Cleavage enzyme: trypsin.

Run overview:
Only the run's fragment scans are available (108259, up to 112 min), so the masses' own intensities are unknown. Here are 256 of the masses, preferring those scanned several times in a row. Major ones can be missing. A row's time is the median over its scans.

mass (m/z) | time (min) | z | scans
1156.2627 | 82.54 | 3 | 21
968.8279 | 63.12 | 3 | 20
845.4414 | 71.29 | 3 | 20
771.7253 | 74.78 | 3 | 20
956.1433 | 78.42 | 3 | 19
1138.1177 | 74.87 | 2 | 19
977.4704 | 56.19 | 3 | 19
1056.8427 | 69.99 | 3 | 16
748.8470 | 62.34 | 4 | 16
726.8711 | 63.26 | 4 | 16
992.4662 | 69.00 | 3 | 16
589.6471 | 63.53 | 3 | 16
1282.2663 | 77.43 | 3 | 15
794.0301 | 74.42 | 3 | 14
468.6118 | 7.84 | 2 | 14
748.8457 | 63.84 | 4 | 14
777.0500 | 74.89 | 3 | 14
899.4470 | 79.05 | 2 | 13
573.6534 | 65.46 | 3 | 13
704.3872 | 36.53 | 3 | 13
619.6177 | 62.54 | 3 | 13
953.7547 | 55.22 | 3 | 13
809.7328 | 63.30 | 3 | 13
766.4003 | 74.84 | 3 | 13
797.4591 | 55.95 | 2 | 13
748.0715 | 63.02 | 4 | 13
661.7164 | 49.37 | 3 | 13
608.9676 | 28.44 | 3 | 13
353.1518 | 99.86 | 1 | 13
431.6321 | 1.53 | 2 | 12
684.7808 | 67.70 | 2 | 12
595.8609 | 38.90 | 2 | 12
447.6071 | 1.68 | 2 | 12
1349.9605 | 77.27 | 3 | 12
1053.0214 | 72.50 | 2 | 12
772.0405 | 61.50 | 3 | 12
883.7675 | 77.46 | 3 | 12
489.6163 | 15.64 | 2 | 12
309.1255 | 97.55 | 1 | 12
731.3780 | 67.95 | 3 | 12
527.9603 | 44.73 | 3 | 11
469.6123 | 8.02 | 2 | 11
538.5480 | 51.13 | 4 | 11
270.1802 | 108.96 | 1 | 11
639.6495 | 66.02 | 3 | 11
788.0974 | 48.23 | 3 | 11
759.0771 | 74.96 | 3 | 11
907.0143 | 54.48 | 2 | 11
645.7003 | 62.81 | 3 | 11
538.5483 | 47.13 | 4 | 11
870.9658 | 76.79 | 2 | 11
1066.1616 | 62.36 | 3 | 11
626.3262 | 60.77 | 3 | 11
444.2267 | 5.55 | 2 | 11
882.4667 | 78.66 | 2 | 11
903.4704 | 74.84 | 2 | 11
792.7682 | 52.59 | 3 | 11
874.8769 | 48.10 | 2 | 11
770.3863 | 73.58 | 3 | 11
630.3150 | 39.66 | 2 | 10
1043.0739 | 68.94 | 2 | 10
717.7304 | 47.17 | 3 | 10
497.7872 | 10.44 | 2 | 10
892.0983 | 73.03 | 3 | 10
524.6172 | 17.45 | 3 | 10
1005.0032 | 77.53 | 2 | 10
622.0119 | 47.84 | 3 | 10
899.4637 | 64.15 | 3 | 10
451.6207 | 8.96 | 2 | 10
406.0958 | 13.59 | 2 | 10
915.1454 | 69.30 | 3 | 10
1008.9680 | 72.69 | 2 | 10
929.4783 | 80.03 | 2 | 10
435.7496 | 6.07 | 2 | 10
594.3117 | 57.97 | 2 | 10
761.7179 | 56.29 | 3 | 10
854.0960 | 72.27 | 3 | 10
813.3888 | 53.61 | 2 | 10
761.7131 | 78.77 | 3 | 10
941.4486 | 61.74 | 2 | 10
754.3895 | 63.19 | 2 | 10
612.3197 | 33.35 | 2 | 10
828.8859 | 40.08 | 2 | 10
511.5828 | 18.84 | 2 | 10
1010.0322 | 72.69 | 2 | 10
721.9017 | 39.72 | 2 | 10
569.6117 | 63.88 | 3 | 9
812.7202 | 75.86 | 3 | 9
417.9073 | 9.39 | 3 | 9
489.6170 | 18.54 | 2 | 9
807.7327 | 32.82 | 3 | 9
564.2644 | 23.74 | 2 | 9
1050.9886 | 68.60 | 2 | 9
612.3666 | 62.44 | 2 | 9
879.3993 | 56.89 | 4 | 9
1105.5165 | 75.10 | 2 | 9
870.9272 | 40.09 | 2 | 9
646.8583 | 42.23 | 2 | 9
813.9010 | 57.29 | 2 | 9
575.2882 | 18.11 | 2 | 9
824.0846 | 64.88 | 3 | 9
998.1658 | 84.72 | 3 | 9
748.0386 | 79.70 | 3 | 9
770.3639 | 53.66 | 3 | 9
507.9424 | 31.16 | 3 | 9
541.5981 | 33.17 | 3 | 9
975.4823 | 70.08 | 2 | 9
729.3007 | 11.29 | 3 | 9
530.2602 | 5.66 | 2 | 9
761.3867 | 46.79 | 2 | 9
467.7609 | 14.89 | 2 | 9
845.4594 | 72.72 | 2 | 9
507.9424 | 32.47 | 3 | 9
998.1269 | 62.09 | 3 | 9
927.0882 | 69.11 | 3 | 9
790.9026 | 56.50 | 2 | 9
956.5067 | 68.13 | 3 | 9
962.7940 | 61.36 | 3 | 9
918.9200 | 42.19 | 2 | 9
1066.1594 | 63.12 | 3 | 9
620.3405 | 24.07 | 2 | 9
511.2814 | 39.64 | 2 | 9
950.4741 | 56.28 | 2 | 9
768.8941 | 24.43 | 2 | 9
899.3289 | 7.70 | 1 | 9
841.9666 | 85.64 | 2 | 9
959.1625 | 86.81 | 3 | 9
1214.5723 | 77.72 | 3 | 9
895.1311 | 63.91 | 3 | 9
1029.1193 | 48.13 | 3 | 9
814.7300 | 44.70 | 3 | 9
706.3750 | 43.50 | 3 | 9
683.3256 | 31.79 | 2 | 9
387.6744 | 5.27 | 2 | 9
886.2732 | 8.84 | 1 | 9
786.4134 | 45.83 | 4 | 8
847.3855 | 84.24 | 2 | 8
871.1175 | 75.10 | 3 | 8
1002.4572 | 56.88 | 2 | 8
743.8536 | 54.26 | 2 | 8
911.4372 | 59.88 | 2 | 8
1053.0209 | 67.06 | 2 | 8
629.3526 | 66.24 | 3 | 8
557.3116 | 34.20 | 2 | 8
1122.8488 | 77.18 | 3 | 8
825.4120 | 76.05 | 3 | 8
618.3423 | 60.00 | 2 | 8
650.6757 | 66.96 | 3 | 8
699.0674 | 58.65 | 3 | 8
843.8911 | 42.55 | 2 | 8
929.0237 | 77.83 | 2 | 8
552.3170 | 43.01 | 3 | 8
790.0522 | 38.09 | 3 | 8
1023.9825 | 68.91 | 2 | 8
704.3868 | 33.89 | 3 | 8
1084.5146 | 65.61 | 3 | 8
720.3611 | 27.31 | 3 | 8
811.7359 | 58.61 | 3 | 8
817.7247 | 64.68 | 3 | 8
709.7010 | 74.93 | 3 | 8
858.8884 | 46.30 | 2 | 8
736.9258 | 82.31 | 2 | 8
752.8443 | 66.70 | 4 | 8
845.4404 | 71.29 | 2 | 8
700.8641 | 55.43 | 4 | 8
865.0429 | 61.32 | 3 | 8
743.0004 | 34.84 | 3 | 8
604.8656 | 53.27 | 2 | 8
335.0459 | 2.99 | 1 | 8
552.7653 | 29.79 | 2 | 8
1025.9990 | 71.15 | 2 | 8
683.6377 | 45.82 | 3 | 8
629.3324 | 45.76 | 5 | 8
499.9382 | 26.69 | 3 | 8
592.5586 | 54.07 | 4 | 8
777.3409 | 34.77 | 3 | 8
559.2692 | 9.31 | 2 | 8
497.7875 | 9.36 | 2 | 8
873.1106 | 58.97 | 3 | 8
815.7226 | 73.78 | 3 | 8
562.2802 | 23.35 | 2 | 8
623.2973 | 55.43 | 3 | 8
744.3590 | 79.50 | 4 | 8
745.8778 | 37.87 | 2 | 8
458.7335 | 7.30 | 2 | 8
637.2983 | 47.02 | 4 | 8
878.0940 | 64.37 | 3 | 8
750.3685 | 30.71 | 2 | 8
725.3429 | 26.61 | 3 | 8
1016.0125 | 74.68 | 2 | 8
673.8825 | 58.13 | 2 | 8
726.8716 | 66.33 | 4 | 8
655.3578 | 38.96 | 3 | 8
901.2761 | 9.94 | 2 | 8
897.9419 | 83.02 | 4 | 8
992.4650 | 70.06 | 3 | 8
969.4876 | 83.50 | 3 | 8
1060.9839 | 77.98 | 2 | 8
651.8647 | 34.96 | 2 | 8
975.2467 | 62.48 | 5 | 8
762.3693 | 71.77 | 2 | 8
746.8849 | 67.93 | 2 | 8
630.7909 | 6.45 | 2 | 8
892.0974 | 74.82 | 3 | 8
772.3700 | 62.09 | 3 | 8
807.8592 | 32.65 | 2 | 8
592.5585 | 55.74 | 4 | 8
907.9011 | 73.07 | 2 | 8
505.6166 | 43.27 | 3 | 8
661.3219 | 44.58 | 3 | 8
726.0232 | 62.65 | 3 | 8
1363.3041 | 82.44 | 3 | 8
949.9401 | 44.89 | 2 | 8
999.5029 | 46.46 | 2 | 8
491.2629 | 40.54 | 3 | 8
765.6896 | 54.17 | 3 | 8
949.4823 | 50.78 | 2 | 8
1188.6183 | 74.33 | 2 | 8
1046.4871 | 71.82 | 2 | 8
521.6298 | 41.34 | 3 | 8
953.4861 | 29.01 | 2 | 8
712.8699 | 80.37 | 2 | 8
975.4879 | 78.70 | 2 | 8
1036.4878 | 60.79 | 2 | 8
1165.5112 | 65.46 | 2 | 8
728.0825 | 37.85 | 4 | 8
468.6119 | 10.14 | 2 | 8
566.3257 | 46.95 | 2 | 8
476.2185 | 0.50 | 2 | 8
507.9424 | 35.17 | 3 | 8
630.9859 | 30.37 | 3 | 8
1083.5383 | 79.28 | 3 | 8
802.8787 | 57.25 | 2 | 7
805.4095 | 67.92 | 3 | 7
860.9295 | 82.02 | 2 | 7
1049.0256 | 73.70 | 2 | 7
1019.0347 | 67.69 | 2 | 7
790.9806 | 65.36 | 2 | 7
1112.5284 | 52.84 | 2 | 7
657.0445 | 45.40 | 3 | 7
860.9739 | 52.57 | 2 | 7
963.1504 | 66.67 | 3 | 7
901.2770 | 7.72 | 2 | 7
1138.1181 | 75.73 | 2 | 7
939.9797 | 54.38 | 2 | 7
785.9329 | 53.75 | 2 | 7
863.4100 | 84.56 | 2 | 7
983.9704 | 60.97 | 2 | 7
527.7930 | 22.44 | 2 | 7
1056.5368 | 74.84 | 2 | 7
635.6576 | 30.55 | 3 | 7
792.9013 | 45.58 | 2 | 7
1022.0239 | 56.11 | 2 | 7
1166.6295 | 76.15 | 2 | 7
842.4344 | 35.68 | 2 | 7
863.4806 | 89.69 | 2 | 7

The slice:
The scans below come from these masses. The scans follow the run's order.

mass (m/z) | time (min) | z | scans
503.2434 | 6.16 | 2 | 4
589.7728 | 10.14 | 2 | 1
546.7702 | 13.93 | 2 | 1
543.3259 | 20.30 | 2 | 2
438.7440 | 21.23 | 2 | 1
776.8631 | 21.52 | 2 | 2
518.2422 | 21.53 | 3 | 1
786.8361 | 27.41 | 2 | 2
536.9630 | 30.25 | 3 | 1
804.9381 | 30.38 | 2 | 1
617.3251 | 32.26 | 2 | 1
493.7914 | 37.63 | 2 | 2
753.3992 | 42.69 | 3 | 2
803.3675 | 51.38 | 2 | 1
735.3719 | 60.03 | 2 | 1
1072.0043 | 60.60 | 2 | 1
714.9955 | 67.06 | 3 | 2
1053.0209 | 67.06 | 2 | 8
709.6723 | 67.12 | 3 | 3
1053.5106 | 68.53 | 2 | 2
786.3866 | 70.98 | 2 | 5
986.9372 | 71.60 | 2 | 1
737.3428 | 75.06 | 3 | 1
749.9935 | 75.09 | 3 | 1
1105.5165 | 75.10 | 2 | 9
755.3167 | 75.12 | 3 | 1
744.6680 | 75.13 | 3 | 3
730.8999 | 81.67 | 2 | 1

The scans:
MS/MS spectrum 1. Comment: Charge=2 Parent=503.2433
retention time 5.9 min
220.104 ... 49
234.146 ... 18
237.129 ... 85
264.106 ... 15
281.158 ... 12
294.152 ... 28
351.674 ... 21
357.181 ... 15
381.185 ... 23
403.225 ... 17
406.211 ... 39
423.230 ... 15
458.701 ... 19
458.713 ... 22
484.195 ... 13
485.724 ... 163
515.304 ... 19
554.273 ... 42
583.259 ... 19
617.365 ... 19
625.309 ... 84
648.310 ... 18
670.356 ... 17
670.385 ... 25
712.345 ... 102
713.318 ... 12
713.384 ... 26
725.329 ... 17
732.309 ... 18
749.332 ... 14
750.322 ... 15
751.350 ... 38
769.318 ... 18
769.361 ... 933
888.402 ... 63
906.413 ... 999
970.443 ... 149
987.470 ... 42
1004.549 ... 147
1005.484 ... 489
Matched peaks: y3 +FTR (423.230), y4 +M (554.273), y5 +A (625.309), y6 +S (712.345), y7 +G (769.361), y8 +H (906.413), b2 +VH (237.129), b3 +G (294.152), b4 +S (381.185), b6 +AM (583.259), y3-NH3 (406.211), y7-H2O (751.350), y8-H2O (888.402), prec (1005.484)
Sequence: VHGSAMFTR
Certainty: secure, 99%

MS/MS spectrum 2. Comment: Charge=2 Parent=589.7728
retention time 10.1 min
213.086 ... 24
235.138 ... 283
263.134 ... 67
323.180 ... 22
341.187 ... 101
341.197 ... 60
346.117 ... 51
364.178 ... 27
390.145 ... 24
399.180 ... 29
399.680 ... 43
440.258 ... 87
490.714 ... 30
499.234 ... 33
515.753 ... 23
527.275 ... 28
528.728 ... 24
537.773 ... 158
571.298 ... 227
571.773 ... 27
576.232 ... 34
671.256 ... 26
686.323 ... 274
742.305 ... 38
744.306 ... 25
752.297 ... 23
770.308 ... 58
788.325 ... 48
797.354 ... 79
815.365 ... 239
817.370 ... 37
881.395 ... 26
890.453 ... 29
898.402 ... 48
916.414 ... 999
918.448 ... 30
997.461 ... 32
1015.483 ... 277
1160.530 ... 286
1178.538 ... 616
Matched peaks: y3 +GHK (341.187), y4 +V (440.258), y5 +M (571.298), y6 +D (686.323), y7 +E (815.365), y8 +T (916.414), y9 +V (1015.483), b2 +YV (263.134), y3-H2O (323.180), y7-H2O (797.354), y7-H2O^2 (399.180), y8-H2O (898.402), y9-H2O (997.461), y9-H2O^2 (499.234), a2 (235.138), prec (1178.538)
Sequence: YVTEDMVGHK
Certainty: secure, 99%

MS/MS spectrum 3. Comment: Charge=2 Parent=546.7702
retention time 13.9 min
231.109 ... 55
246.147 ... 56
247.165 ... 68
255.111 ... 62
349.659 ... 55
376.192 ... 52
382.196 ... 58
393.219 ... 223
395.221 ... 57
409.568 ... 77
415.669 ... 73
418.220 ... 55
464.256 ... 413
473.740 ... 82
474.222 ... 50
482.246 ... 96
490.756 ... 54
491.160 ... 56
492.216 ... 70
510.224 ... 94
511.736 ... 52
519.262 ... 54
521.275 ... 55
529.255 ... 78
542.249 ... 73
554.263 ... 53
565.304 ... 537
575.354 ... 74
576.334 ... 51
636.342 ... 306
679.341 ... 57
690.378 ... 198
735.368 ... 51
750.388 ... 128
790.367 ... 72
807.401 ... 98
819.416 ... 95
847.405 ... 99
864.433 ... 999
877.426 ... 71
Matched peaks: y3 +FAR (393.219), y4 +A (464.256), y5 +T (565.304), y6 +A (636.342), y7 +N (750.388), y8 +G (807.401), y9 +G (864.433), y10^2 +V (482.246), b9 (847.405), y3-NH3 (376.192), y8-NH3 (790.367), y10-NH3^2 (473.740), b6-H2O (510.224)
Sequence: EVGGNATAFAR
Certainty: secure, 99%

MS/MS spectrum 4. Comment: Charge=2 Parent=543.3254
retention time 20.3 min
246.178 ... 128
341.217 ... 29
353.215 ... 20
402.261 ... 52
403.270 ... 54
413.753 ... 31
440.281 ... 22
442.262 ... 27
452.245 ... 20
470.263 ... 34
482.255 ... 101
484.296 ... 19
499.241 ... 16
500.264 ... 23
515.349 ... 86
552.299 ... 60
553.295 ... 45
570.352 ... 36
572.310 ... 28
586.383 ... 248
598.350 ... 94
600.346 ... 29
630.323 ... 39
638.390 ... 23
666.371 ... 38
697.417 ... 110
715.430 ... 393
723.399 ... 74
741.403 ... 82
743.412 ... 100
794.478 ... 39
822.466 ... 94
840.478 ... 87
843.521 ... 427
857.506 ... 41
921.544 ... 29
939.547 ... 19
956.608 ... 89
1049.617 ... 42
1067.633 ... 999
Matched peaks: y2 +VK (246.178), y4 +GV (402.261), y5 +L (515.349), y6 +A (586.383), y7 +E (715.430), y8 +K (843.521), y9 +L (956.608), b4 (500.264), b7 +ALG (741.403), b8 +V (840.478), b9 +V (939.547), y7-H2O (697.417), y8-NH3^2 (413.753), b3-H2O (353.215), b4-H2O (482.255), b5-H2O (553.295), b6-H2O (666.371), b7-H2O (723.399), b8-H2O (822.466), b9-H2O (921.544), internal ALGV (341.217), internal LKEA (442.262)
Sequence: ELKEALGVVK
Certainty: secure, 99%

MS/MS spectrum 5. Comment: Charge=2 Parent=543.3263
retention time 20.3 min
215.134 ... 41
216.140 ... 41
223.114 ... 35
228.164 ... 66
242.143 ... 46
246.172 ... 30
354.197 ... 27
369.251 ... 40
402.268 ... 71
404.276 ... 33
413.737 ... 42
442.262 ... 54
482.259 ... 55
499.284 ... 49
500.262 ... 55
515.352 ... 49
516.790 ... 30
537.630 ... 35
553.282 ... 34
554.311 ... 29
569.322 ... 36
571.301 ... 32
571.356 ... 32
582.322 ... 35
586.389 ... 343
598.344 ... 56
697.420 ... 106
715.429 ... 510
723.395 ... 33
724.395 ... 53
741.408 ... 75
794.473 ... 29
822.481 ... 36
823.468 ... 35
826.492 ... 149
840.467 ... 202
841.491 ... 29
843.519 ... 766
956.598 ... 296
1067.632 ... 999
Same precursor as scan 4 and at about the same time. Recurring here: that scan's b7, b8, y4, y5, y6, y7, y8 and y9.
Matched peaks: y4 (402.268), y5 +L (515.352), y6 +A (586.389), y7 +E (715.429), y8 +K (843.519), y9 +L (956.598), b4 (500.262), b5 +A (571.301), b7 +LG (741.408), b8 +V (840.467), y7-H2O (697.420), y8-NH3 (826.492), b3-NH3 (354.197), b4-H2O (482.259), b5-H2O (553.282), b7-H2O (723.395), b7-NH3 (724.395), b8-H2O (822.481), a2 (215.134), internal LKEA (442.262)
Sequence: ELKEALGVVK
Certainty: secure, 99%

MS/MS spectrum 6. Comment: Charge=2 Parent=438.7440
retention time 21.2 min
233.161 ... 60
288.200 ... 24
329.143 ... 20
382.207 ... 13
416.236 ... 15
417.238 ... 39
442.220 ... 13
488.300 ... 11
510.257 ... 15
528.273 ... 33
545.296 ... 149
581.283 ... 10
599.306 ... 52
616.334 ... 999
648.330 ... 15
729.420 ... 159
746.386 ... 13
Matched peaks: y2 +LR (288.200), y3 +E (417.238), y4 +Q (545.296), y5 +A (616.334), y6 +I (729.420), y4-NH3 (528.273), y5-NH3 (599.306), a2 (233.161), internal AQE (329.143)
Sequence: FIAQELR
Certainty: probable, 95%

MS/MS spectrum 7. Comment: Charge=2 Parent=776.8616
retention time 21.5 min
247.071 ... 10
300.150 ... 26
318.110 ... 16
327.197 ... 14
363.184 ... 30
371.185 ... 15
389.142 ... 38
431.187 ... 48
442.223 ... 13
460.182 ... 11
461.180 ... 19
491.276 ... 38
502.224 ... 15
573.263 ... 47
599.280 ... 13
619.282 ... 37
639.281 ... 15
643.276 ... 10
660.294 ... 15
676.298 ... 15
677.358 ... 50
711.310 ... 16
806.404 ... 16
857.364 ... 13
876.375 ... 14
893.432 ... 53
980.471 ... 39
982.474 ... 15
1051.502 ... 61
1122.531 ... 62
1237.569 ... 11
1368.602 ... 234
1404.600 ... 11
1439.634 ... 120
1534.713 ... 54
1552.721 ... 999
Matched peaks: y3 +SEK (363.184), y4 +K (491.276), y5 +W (677.358), y6 +E (806.404), y7 +S (893.432), y8 +S (980.471), y9 +A (1051.502), y10 +A (1122.531), y11 +D (1237.569), y11^2 (619.282), y12 +M (1368.602), y13 +A (1439.634), b4 (431.187), b5 +A (502.224), b6 +A (573.263), b7 +S (660.294), b9 +SE (876.375), b12^2 +WKS (639.281), y12-NH3^2 (676.298), y13-H2O^2 (711.310), prec (1552.721), internal MD (247.071), internal AMD (318.110), internal AMDA (389.142)
Sequence: IAMDAASSEWKSEK
Certainty: secure, 99%

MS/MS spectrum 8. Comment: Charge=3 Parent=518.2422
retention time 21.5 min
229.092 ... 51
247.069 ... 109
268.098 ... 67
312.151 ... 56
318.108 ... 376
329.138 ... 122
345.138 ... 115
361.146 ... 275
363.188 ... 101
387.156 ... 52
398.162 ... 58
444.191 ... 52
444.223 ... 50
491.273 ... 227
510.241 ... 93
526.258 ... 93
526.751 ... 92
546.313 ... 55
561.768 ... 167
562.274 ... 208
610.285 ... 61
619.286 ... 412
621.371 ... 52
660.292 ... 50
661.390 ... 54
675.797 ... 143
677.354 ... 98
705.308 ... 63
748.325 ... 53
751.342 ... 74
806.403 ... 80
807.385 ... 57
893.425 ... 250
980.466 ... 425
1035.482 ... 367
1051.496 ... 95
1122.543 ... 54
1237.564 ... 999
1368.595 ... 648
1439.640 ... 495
The same neutral mass as scan 7, in a different charge state and at about the same time. The peaks in common include scan 7's y7, y8, y9, y10, y11, y11^2, y12 and y13.
Matched peaks: y3 +SEK (363.188), y4 +K (491.273), y5 +W (677.354), y6 +E (806.403), y7 +S (893.425), y8 +S (980.466), y9 +A (1051.496), y9^2 (526.258), y10 +A (1122.543), y10^2 (561.768), y11 +D (1237.564), y11^2 (619.286), y12 +M (1368.595), y13 +A (1439.640), b7 (660.292), y11-H2O^2 (610.285), y12-H2O^2 (675.797), internal AMD (318.108), internal DAAS (345.138), internal EWK (444.223), y10^2+i (562.274)
Sequence: IAMDAASSEWKSEK
Certainty: secure, 99%

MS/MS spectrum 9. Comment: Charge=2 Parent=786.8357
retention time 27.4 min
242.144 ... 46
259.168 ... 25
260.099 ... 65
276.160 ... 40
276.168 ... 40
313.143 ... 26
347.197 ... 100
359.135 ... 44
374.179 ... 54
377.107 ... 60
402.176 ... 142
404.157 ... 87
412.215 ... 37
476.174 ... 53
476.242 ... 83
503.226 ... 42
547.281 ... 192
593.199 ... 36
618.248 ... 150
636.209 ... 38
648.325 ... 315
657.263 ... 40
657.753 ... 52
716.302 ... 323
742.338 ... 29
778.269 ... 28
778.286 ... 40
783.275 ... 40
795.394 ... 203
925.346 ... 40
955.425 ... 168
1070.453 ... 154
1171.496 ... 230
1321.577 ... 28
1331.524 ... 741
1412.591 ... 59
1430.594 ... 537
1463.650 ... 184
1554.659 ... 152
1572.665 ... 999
Matched peaks: y2 +TR (276.168), y3 +A (347.197), y4 +E (476.242), y5 +A (547.281), y6 +T (648.325), y7 +F (795.394), y8 +C(+57.02) (955.425), y9 +D (1070.453), y10 +T (1171.496), y11 +C(+57.02) (1331.524), y12 +V (1430.594), b3 +AAV (242.144), b4 +C(+57.02) (402.176), b5 +T (503.226), b6 +D (618.248), b7 +C(+57.02) (778.286), b8 +F (925.346), y11-H2O^2 (657.263), y11-NH3^2 (657.753), y12-H2O (1412.591), prec (1572.665), internal C(+57.02)TD (377.107), internal VC(+57.02)TD (476.174)
Sequence: AAVC(+57.02)TDC(+57.02)FTAEATR
Certainty: secure, 99%

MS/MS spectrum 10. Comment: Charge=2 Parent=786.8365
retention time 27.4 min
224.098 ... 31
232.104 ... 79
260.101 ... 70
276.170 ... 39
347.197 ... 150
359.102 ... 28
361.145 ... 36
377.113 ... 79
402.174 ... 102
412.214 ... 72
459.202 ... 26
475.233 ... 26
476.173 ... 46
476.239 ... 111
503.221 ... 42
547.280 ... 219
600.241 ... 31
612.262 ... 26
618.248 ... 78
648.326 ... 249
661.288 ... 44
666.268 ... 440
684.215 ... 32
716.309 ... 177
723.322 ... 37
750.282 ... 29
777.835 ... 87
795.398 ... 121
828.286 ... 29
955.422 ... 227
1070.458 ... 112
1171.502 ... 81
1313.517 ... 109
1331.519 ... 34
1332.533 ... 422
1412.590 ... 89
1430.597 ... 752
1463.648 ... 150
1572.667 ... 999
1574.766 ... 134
The same precursor as scan 9 and at about the same time. The peaks in common include scan 9's y5, y6, y7, y8, y9, y10, y11 and y12.
Matched peaks: y2 +TR (276.170), y3 +A (347.197), y4 +E (476.239), y5 +A (547.280), y6 +T (648.326), y7 +F (795.398), y8 +C(+57.02) (955.422), y9 +D (1070.458), y10 +T (1171.502), y11 +C(+57.02) (1331.519), y11^2 (666.268), y12 +V (1430.597), b4 (402.174), b5 +T (503.221), b6 +D (618.248), y11-H2O (1313.517), y12-H2O (1412.590), b6-H2O (600.241), a5 (475.233), prec-H2O^2 (777.835), prec (1572.667), internal VC(+57.02)TD (476.173)
Sequence: AAVC(+57.02)TDC(+57.02)FTAEATR
Certainty: secure, 99%

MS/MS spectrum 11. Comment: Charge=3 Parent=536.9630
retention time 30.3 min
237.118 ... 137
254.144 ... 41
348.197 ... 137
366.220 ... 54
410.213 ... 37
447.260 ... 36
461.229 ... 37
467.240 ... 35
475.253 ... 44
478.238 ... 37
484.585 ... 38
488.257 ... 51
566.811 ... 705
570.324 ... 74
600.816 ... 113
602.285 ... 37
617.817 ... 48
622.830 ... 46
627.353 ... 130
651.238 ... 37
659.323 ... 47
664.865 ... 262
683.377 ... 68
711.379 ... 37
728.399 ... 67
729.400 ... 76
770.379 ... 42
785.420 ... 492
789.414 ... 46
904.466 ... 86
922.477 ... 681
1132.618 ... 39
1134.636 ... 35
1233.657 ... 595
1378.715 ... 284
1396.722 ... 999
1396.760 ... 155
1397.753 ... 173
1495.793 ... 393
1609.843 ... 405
Matched peaks: y6 (627.353), y7 +T (728.399), y8 +G (785.420), y9 +H (922.477), y11 +PL (1132.618), y11^2 (566.811), y12 +T (1233.657), y13 +Y (1396.722), y14 +V (1495.793), y7-NH3 (711.379), y9-H2O (904.466), y13-H2O (1378.715), internal PLH (348.197), internal YTPL (475.253)
Sequence: IVYTPLHGTGNIPAR
Certainty: secure, 99%

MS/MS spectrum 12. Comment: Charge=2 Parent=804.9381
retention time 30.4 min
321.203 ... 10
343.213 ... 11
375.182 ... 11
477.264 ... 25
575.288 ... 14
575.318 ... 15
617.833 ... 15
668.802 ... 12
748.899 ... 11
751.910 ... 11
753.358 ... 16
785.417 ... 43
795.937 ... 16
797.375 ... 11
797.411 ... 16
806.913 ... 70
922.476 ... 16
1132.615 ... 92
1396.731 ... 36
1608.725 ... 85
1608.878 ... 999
The same neutral mass as scan 11, in a different charge state and at about the same time. The peaks in common include scan 11's y8, y9, y11 and y13.
Matched peaks: y3 +PAR (343.213), y8 (785.417), y9 +H (922.476), y11 +PL (1132.615), y13 +YT (1396.731), b4 (477.264), prec-H2O^2 (795.937), prec (1608.878)
Sequence: IVYTPLHGTGNIPAR
Certainty: probable, 90%

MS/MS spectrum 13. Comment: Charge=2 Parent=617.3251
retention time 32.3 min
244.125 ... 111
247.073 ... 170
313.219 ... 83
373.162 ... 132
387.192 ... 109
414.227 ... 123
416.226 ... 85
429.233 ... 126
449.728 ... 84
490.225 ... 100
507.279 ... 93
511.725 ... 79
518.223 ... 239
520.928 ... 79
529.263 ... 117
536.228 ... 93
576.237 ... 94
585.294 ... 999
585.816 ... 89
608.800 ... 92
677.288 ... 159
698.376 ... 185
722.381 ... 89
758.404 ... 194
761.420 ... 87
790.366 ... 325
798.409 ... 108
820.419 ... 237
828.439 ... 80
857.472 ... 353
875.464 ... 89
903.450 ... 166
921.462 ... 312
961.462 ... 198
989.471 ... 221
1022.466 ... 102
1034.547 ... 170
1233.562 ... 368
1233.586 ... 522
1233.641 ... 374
Matched peaks: y7 (820.419), y8 +T (921.462), y9 +I (1034.547), b4 (414.227), b5 +D (529.263), b7 +KT (758.404), b9 +C(+57.02)A (989.471), y8-H2O (903.450), prec-NH3^2 (608.800), prec (1233.641)
Sequence: AQITDKTC(+57.02)AII
Certainty: secure, 99%

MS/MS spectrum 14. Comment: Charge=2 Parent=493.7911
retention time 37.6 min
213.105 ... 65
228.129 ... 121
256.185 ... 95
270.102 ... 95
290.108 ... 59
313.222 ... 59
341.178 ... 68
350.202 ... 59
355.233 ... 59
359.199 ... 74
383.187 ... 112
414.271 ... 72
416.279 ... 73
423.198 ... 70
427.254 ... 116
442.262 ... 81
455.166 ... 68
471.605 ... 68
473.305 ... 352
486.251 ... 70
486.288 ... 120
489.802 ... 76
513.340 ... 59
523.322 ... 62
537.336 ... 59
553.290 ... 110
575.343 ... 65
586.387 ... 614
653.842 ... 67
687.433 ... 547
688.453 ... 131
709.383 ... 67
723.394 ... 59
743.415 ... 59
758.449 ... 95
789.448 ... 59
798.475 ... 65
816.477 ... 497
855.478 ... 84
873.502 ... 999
Matched peaks: y4 (416.279), y5 +G (473.305), y6 +L (586.387), y7 +T (687.433), y8 +E (816.477), y9 +G (873.502), y8-H2O (798.475), y9-H2O (855.478), b4-H2O (383.187), b6-H2O (553.290), b8-H2O (723.394)
Sequence: LGETLGGLVK
Certainty: secure, 98%

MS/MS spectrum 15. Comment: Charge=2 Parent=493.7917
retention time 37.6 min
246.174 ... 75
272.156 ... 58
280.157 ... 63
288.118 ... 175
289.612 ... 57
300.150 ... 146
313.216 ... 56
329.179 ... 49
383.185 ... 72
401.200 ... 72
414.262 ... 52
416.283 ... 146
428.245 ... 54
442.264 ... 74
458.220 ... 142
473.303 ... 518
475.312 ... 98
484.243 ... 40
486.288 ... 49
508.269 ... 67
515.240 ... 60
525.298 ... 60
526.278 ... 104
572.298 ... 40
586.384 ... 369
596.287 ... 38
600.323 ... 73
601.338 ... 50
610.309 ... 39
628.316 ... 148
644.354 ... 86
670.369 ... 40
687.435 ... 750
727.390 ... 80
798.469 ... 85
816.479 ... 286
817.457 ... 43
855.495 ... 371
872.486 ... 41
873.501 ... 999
The same precursor as scan 14 and at about the same time. Shared peaks include that scan's y4, y5, y6, y7, y8 and y9.
Matched peaks: y2 +VK (246.174), y4 +GL (416.283), y5 +G (473.303), y6 +L (586.384), y7 +T (687.435), y8 +E (816.479), y9 +G (873.501), b3 +LGE (300.150), b4 +T (401.200), b7 +LGG (628.316), y8-H2O (798.469), y9-H2O (855.495), y9-H2O^2 (428.245), b4-H2O (383.185), b7-H2O (610.309), a3 (272.156), internal GET (288.118), internal TLGG (329.179)
Sequence: LGETLGGLVK
Certainty: secure, 98%

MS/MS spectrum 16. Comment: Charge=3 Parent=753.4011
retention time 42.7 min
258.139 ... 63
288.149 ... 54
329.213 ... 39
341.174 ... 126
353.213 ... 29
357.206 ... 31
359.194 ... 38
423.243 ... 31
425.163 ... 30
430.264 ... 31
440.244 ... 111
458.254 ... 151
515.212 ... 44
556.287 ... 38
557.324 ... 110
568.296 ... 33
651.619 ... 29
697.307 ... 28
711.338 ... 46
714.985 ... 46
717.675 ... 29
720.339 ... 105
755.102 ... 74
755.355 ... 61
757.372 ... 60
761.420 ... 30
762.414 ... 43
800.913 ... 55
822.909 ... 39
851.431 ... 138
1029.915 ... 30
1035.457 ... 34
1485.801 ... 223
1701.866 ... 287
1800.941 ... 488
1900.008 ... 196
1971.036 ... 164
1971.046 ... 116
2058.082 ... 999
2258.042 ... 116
Matched peaks: y7 (761.420), y14 (1485.801), y15^2 +D (800.913), y16 +T (1701.866), y16^2 (851.431), y17 +V (1800.941), y18 +V (1900.008), y19 +A (1971.046), y20 +S (2058.082), b4 (359.194), b5 +V (458.254), b6 +V (557.324), b5-H2O (440.244), a5 (430.264)
Sequence: TVSAVVTDPTEKPATPMISSVK
Certainty: probable, 90%

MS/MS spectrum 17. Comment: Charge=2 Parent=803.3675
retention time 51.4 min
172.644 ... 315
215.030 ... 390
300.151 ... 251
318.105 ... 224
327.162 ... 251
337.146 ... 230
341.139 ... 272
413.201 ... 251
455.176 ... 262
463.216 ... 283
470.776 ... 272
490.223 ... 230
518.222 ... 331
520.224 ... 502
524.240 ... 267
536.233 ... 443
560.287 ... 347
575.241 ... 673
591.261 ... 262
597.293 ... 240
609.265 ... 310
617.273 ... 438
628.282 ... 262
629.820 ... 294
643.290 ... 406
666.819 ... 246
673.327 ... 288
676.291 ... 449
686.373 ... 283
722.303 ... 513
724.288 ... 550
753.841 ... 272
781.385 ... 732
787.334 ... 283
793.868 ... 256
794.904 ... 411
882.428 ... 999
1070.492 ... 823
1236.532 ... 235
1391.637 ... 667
Matched peaks: y4 (524.240), y7 +GIS (781.385), y8 +T (882.428), y10 +GM (1070.492), y11^2 +Y (617.273), y12^2 +V (666.819), b5 (536.233), b7 +GM (724.288), b5-H2O (518.222), b6-H2O (575.241)
Sequence: ESGVYGMTGISSDFR
Certainty: probable, 90%

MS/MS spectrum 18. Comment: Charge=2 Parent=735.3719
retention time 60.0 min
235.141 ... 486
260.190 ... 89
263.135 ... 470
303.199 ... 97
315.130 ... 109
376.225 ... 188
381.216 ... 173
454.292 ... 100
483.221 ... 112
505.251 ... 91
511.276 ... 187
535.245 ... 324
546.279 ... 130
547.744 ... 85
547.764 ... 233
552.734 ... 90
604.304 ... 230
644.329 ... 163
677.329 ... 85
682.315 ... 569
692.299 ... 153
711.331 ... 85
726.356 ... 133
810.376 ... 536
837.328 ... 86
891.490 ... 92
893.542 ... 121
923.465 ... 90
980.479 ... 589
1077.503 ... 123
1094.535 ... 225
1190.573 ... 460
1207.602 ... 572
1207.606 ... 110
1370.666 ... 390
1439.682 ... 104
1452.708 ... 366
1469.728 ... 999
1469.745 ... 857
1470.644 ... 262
Matched peaks: y2 +LK (260.190), y4 +C(+57.02)D (535.245), y5 +F (682.315), y6 +Q (810.376), y7 +L (923.465), y8 +G (980.479), y9 +N (1094.535), y9^2 (547.764), y10 +L (1207.606), y10^2 (604.304), y11 +Y (1370.666), b2 +VY (263.135), b3 +L (376.225), y10-NH3 (1190.573), y11-NH3^2 (677.329), b9-H2O (1077.503), a2 (235.141), prec-H2O^2 (726.356), prec (1469.728)
Sequence: VYLNGLQFC(+57.02)DLK
Certainty: secure, 99%

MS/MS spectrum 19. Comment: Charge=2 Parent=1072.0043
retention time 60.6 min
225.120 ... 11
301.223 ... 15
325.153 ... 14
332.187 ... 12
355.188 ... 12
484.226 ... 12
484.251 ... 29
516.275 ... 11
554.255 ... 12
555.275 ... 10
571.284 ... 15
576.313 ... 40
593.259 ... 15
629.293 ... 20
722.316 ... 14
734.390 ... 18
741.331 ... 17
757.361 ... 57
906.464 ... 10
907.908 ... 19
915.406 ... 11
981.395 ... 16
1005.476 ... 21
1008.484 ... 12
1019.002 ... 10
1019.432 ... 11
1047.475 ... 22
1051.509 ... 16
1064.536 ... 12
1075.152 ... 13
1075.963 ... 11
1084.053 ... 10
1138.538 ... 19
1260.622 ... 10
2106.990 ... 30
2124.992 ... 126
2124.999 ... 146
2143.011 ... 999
Matched peaks: y3 +GQK (332.187), y5 +ML (576.313), y7 +GT (734.390), y10 +TTD (1051.509), y11 +S (1138.538), b4 (484.251), b5 +S (571.284), b6 +W (757.361), b8 +FT (1005.476), b2-NH3 (225.120), b5-NH3 (554.255), prec (2143.011)
Sequence: QLQNSWFTSTTDGTMLGQK
Certainty: uncertain, 45%
Also possible: QIQNSWFTSTTDGTMLGQK - uncertain, 45%

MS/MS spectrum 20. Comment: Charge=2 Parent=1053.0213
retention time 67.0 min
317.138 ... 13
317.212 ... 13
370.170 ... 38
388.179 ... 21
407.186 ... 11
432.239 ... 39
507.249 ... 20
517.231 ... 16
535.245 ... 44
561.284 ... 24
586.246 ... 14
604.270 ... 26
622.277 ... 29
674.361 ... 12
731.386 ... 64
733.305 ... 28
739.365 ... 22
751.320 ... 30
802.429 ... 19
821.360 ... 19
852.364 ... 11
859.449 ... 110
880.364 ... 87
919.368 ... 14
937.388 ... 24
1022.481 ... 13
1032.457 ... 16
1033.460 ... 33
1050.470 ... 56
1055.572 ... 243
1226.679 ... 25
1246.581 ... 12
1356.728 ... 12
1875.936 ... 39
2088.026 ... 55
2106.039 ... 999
Matched peaks: y3 +LGK (317.212), y4 +D (432.239), y5 +E (561.284), y6 +L (674.361), y7 +G (731.386), y8 +A (802.429), y9 +G (859.449), y11 +PV (1055.572), y19 (1875.936), b3 +TQS (317.138), b4 +A (388.179), b5 +F (535.245), b6 +S (622.277), b7 +E (751.320), b8 +E (880.364), b9 +G (937.388), b10 +L (1050.470), b12 +PV (1246.581), b4-H2O (370.170), b5-H2O (517.231), b6-H2O (604.270), b7-H2O (733.305), b9-H2O (919.368), b10-H2O (1032.457), b10-NH3 (1033.460), a5 (507.249), a8 (852.364)
Sequence: TQSAFSEEGLPVGAGLEDLGK
Certainty: secure, 99%

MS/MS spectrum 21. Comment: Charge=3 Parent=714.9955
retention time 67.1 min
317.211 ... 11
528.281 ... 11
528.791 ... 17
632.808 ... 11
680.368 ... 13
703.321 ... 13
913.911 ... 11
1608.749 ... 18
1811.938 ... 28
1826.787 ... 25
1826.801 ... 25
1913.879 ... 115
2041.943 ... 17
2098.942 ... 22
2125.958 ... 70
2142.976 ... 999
Matched peaks: y11^2 (528.281), y16 (1608.749), y18^2 +AF (913.911), y19 +S (1913.879), y20 +Q (2041.943), b18 (1826.787), prec (2142.976)
Sequence: TQSAFSEEGLPVGAGLEDLGK, carrying a calcium ion in place of two protons (+37.947 Da) at an undetermined site
Certainty: uncertain, 40%
Also possible: other - uncertain, 60%

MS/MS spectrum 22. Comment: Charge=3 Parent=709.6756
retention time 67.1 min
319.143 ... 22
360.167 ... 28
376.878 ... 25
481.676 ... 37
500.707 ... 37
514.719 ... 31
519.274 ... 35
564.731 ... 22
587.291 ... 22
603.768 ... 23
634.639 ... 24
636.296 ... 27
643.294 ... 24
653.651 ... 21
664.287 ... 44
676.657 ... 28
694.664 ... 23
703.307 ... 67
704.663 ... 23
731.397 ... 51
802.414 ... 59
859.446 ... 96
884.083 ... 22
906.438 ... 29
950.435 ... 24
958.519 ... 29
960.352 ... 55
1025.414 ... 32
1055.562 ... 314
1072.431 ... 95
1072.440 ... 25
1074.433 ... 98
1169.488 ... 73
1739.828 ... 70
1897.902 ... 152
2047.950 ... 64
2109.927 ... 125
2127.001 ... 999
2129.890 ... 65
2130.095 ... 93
Matched peaks: y7 (731.397), y8 +A (802.414), y9 +G (859.446), y10 +V (958.519), y11 +P (1055.562), y17 (1739.828), y19 +SA (1897.902), b10 (1072.440), b11 +P (1169.488), y11-H2O^2 (519.274), prec (2127.001)
Sequence: TQSAFSEEGLPVGAGLEDLGK with a sodium ion in place of a proton (+21.982 Da); the site is not settled
Certainty: uncertain, 40%
Also possible: other - uncertain, 60%

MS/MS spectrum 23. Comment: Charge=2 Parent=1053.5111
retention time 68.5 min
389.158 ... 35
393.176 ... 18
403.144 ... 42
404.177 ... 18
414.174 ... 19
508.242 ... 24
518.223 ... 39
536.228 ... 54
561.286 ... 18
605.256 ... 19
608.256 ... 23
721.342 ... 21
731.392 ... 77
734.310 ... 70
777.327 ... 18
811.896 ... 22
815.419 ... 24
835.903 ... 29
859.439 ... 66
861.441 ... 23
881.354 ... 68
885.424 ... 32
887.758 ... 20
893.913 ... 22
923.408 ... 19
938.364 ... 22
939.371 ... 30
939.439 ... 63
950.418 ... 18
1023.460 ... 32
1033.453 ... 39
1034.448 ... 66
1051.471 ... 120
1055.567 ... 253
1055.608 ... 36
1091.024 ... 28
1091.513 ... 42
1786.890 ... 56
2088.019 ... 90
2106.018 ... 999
Relative to scan 20, this peptide measures about 0.98 Da heavier. The peaks in common include scan 20's y5, y7, y9 and y11. Moved by the same mass: that scan's b5 to 536.228, b8 to 881.354, b9 to 938.364, b10 to 1051.471.
Matched peaks: y5 (561.286), y7 +GL (731.392), y9 +GA (859.439), y11 +PV (1055.567), b5 (536.228), b8 +SEE (881.354), b9 +G (938.364), b10 +L (1051.471), b5-H2O (518.223), b6-H2O (605.256), b7-H2O (734.310), b10-H2O (1033.453), b10-NH3 (1034.448), a10 (1023.460), prec (2106.018), internal SAFS (393.176), internal SEEG (403.144)
Sequence: TQ(+0.98)SAFSEEGLPVGAGLEDLGK
Certainty: probable, 85%
Also possible: other - outside chance, 15%

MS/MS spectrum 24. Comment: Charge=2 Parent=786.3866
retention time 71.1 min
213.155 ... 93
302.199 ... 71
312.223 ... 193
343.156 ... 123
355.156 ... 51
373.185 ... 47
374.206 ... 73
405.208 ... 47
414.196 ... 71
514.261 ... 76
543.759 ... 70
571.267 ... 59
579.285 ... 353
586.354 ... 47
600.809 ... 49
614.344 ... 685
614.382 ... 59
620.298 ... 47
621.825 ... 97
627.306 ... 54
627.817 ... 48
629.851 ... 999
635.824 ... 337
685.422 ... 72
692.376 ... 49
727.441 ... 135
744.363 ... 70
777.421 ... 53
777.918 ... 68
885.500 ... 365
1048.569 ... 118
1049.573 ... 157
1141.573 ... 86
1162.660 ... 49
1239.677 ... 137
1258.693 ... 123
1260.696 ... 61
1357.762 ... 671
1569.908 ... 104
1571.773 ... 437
Matched peaks: nothing assigned
Sequence: no peptide assigned

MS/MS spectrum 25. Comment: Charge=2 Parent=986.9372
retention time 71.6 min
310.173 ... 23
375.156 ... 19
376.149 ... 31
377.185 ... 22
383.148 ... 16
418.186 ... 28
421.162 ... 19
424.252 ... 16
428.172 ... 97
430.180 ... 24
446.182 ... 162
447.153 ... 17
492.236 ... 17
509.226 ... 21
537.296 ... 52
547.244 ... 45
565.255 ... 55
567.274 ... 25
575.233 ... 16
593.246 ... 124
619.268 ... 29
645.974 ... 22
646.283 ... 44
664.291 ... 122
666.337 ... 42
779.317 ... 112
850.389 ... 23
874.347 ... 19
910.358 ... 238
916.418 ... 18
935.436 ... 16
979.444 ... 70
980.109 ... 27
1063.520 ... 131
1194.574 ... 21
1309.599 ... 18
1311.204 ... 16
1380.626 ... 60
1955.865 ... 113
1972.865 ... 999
Matched peaks: y2 +YK (310.173), y4 +NL (537.296), y5 +E (666.337), y8 +PNW (1063.520), y9 +M (1194.574), y10 +D (1309.599), y11 +A (1380.626), y14^2 +TAF (850.389), b4 (375.156), b5 +A (446.182), b6 +F (593.246), b7 +A (664.291), b8 +D (779.317), b9 +M (910.358), b5-H2O (428.172), b7-H2O (646.283), a6 (565.255), prec (1972.865)
Sequence: SGETAFADMPNWENLYK
Certainty: secure, 99%

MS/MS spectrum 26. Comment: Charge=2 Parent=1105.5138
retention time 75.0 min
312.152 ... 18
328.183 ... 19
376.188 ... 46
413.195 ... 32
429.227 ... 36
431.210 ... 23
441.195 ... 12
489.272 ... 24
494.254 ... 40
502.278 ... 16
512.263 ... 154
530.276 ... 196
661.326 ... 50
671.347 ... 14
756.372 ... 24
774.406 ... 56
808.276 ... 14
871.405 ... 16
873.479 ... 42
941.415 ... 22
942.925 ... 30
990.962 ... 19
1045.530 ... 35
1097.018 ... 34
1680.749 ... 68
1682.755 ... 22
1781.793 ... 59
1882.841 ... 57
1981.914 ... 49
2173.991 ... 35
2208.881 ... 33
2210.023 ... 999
Matched peaks: y3 +NSR (376.188), y4 +I (489.272), y6 +GD (661.326), y7 +I (774.406), y8 +V (873.479), y10 +GD (1045.530), y15 (1680.749), y16 +T (1781.793), y17 +T (1882.841), y18 +V (1981.914), b3 +VEV (328.183), b4 +T (429.227), b5 +T (530.276), b7 +PE (756.372), b8 +D (871.405), b5-H2O (512.263), prec-NH3^2 (1097.018), prec (2210.023), internal EVTT (431.210)
Sequence: VEVTTPEDYMGDVIGDINSR
Certainty: secure, 99%

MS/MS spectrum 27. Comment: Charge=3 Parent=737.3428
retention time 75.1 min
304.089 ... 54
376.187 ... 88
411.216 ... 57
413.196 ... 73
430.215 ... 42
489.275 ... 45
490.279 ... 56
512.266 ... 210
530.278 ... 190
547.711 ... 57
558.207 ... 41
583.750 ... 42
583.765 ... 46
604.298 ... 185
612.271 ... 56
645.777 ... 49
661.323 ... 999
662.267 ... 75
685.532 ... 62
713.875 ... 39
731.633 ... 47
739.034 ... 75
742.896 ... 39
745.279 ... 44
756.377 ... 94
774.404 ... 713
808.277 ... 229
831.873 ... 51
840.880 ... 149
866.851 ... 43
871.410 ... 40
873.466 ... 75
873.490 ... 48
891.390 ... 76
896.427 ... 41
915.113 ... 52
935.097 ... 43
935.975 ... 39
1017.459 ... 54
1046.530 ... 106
Same neutral mass as scan 26, in a different charge state and at about the same time. Recurring here: that scan's b5, b7, b8, y3, y4, y6, y7 and y8.
Matched peaks: y3 +NSR (376.187), y4 +I (489.275), y5 +D (604.298), y6 +G (661.323), y7 +I (774.404), y8 +V (873.490), y15^2 (840.880), y16^2 +T (891.390), b5 (530.278), b7 +PE (756.377), b8 +D (871.410), y15-H2O^2 (831.873), b4-H2O (411.216), b5-H2O (512.266)
Sequence: VEVTTPEDYMGDVIGDINSR
Certainty: secure, 99%

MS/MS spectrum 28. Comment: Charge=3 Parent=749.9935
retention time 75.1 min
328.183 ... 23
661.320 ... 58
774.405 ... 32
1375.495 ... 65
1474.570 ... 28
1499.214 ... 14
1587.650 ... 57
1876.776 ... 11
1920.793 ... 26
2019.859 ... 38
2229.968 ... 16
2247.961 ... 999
Matched peaks: y6 (661.320), y7 +I (774.405), y17 (1920.793), y18 +V (2019.859), b3 +VEV (328.183), b12 (1375.495), b13 +V (1474.570), b14 +I (1587.650), prec (2247.961)
Sequence: VEVTTPEDYMGDVIGDINSR, carrying a potassium ion in place of a proton (+37.956 Da) at an undetermined site
Certainty: uncertain, 40%
Also possible: other - uncertain, 60%

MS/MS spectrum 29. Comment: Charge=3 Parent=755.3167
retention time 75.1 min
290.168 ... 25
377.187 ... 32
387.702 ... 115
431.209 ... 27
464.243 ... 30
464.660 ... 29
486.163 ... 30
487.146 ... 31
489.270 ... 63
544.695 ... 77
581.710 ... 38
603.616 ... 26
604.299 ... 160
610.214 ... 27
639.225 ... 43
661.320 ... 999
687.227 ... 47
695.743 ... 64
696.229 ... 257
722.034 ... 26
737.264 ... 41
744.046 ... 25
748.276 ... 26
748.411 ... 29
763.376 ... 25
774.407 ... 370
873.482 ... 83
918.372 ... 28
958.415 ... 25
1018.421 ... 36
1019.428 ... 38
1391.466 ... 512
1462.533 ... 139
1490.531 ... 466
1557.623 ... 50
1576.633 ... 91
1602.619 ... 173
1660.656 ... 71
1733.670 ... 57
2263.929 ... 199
Matched peaks: y4 (489.270), y5 +D (604.299), y6 +G (661.320), y7 +I (774.407), y7^2 (387.702), y8 +V (873.482), y16^2 (918.372), y18^2 +VT (1018.421), b12 (1391.466), b13 +V (1490.531), b15 +IG (1660.656), internal EVTT (431.209)
Sequence: VEVTTPEDYM(+15.99)GDVIGDINSR with a calcium ion in place of two protons (+37.947 Da); the site is not settled
Certainty: uncertain, 40%
Also possible: other - uncertain, 60%

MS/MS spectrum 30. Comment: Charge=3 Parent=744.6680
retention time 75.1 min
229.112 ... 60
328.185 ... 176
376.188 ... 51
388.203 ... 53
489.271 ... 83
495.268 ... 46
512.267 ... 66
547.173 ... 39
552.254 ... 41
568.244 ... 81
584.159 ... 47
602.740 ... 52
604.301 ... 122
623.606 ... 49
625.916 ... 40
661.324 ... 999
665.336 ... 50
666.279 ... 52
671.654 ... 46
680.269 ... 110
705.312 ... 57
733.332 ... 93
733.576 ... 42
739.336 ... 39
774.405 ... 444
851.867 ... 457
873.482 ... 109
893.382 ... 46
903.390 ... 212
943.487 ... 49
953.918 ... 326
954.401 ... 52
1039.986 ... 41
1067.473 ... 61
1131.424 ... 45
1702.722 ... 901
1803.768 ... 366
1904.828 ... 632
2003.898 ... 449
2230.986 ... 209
Against scan 26, the neutral mass is about 21.97 Da heavier. Recurring here: scan 26's b3, y3, y4, y6, y7 and y8. Shifted by that mass: that scan's b8 to 893.382, y15 to 1702.722, y16 to 1803.768, y17 to 1904.828, y18 to 2003.898.
Matched peaks: y3 +NSR (376.188), y4 +I (489.271), y5 +D (604.301), y6 +G (661.324), y7 +I (774.405), y8 +V (873.482), y15 (1702.722), y15^2 (851.867), y16 +T (1803.768), y17 +T (1904.828), y18 +V (2003.898), b3 +VEV (328.185), b8 (893.382), b5-H2O (512.267)
Sequence: VEVTTPEDYMGDVIGDINSR with a sodium ion in place of a proton (+21.982 Da); the site is not settled
Certainty: probable, 90%

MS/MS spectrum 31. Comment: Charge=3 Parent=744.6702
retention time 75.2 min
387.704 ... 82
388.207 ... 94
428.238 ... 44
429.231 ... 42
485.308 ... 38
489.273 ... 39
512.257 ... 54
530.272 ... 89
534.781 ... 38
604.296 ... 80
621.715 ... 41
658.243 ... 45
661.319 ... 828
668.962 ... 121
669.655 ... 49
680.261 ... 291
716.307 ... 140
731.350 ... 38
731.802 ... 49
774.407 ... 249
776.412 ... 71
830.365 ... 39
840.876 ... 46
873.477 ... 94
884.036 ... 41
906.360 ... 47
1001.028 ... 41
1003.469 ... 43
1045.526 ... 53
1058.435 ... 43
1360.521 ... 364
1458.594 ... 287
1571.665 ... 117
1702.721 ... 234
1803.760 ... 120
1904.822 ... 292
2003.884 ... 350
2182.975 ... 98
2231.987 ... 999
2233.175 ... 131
The same precursor as scan 30 and at about the same time. Recurring here: that scan's y5, y6, y7, y8, y15, y16, y17 and y18.
Matched peaks: y4 (489.273), y5 +D (604.296), y6 +G (661.319), y7 +I (774.407), y7^2 (387.704), y8 +V (873.477), y10 +GD (1045.526), y15 (1702.721), y16 +T (1803.760), y17 +T (1904.822), y18 +V (2003.884), b4 (429.231), b5 +T (530.272), b13 (1458.594), b14 +I (1571.665), y8-H2O^2 (428.238), y19-NH3^2 (1058.435), b5-H2O (512.257), prec (2231.987)
Sequence: VEVTTPEDYMGDVIGDINSR plus a sodium ion in place of a proton (+21.982 Da), site not determined
Certainty: probable, 90%

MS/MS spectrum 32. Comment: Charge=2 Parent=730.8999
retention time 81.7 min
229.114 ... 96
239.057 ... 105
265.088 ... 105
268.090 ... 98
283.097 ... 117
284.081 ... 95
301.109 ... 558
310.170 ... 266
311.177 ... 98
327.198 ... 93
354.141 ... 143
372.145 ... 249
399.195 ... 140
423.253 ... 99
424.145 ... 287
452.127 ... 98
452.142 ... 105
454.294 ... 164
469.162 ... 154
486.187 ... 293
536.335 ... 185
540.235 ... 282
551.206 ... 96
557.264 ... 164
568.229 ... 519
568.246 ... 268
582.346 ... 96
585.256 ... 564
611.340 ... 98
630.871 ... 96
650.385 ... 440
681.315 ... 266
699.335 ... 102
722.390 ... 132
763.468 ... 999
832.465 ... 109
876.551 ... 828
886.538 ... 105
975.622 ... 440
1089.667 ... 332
Matched peaks: y2 +YK (310.170), y3 +L (423.253), y4 +L (536.335), y5 +N (650.385), y6 +L (763.468), y7 +I (876.551), y8 +V (975.622), y9 +N (1089.667), b3 +DAN (301.109), b4 +A (372.145), b5 +N (486.187), b6 +V (585.256), b3-H2O (283.097), b3-NH3 (284.081), b4-H2O (354.141), b5-NH3 (469.162), b6-NH3 (568.229), b7-NH3 (681.315), a6 (557.264), prec-NH3^2 (722.390), internal NVI (327.198), internal NANV (399.195), internal ILNL (454.294)
Sequence: DANANVILNLLYK
Certainty: secure, 99%

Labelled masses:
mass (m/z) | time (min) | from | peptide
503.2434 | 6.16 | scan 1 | VHGSAMFTR
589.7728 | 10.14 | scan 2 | YVTEDMVGHK
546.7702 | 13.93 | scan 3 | EVGGNATAFAR
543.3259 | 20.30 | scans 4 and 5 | ELKEALGVVK
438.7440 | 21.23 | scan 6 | FIAQELR
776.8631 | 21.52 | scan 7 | IAMDAASSEWKSEK
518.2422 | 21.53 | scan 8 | IAMDAASSEWKSEK
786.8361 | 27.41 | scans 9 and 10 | AAVC(+57.02)TDC(+57.02)FTAEATR
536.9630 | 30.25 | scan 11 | IVYTPLHGTGNIPAR
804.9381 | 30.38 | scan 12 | IVYTPLHGTGNIPAR
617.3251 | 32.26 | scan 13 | AQITDKTC(+57.02)AII
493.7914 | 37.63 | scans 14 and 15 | LGETLGGLVK
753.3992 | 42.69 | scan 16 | TVSAVVTDPTEKPATPMISSVK
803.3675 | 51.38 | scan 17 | ESGVYGMTGISSDFR
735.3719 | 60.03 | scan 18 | VYLNGLQFC(+57.02)DLK
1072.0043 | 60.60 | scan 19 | QLQNSWFTSTTDGTMLGQK (I or L uncertain)
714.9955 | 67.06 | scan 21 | TQSAFSEEGLPVGAGLEDLGK plus a calcium ion in place of two protons (+37.947 Da), site not determined (only a guess)
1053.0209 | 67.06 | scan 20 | TQSAFSEEGLPVGAGLEDLGK
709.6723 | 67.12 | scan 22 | TQSAFSEEGLPVGAGLEDLGK, carrying a sodium ion in place of a proton (+21.982 Da) at an undetermined site (only a guess)
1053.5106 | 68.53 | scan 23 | TQ(+0.98)SAFSEEGLPVGAGLEDLGK
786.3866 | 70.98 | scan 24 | unassigned
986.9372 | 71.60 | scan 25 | SGETAFADMPNWENLYK
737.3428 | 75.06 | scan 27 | VEVTTPEDYMGDVIGDINSR
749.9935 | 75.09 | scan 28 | VEVTTPEDYMGDVIGDINSR + a potassium ion in place of a proton (+37.956 Da) (site open) (only a guess)
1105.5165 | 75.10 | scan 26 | VEVTTPEDYMGDVIGDINSR
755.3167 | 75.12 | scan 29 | VEVTTPEDYM(+15.99)GDVIGDINSR + a calcium ion in place of two protons (+37.947 Da) (site open) (only a guess)
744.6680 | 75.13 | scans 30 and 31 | VEVTTPEDYMGDVIGDINSR with a sodium ion in place of a proton (+21.982 Da) (unlocalised)
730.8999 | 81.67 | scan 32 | DANANVILNLLYK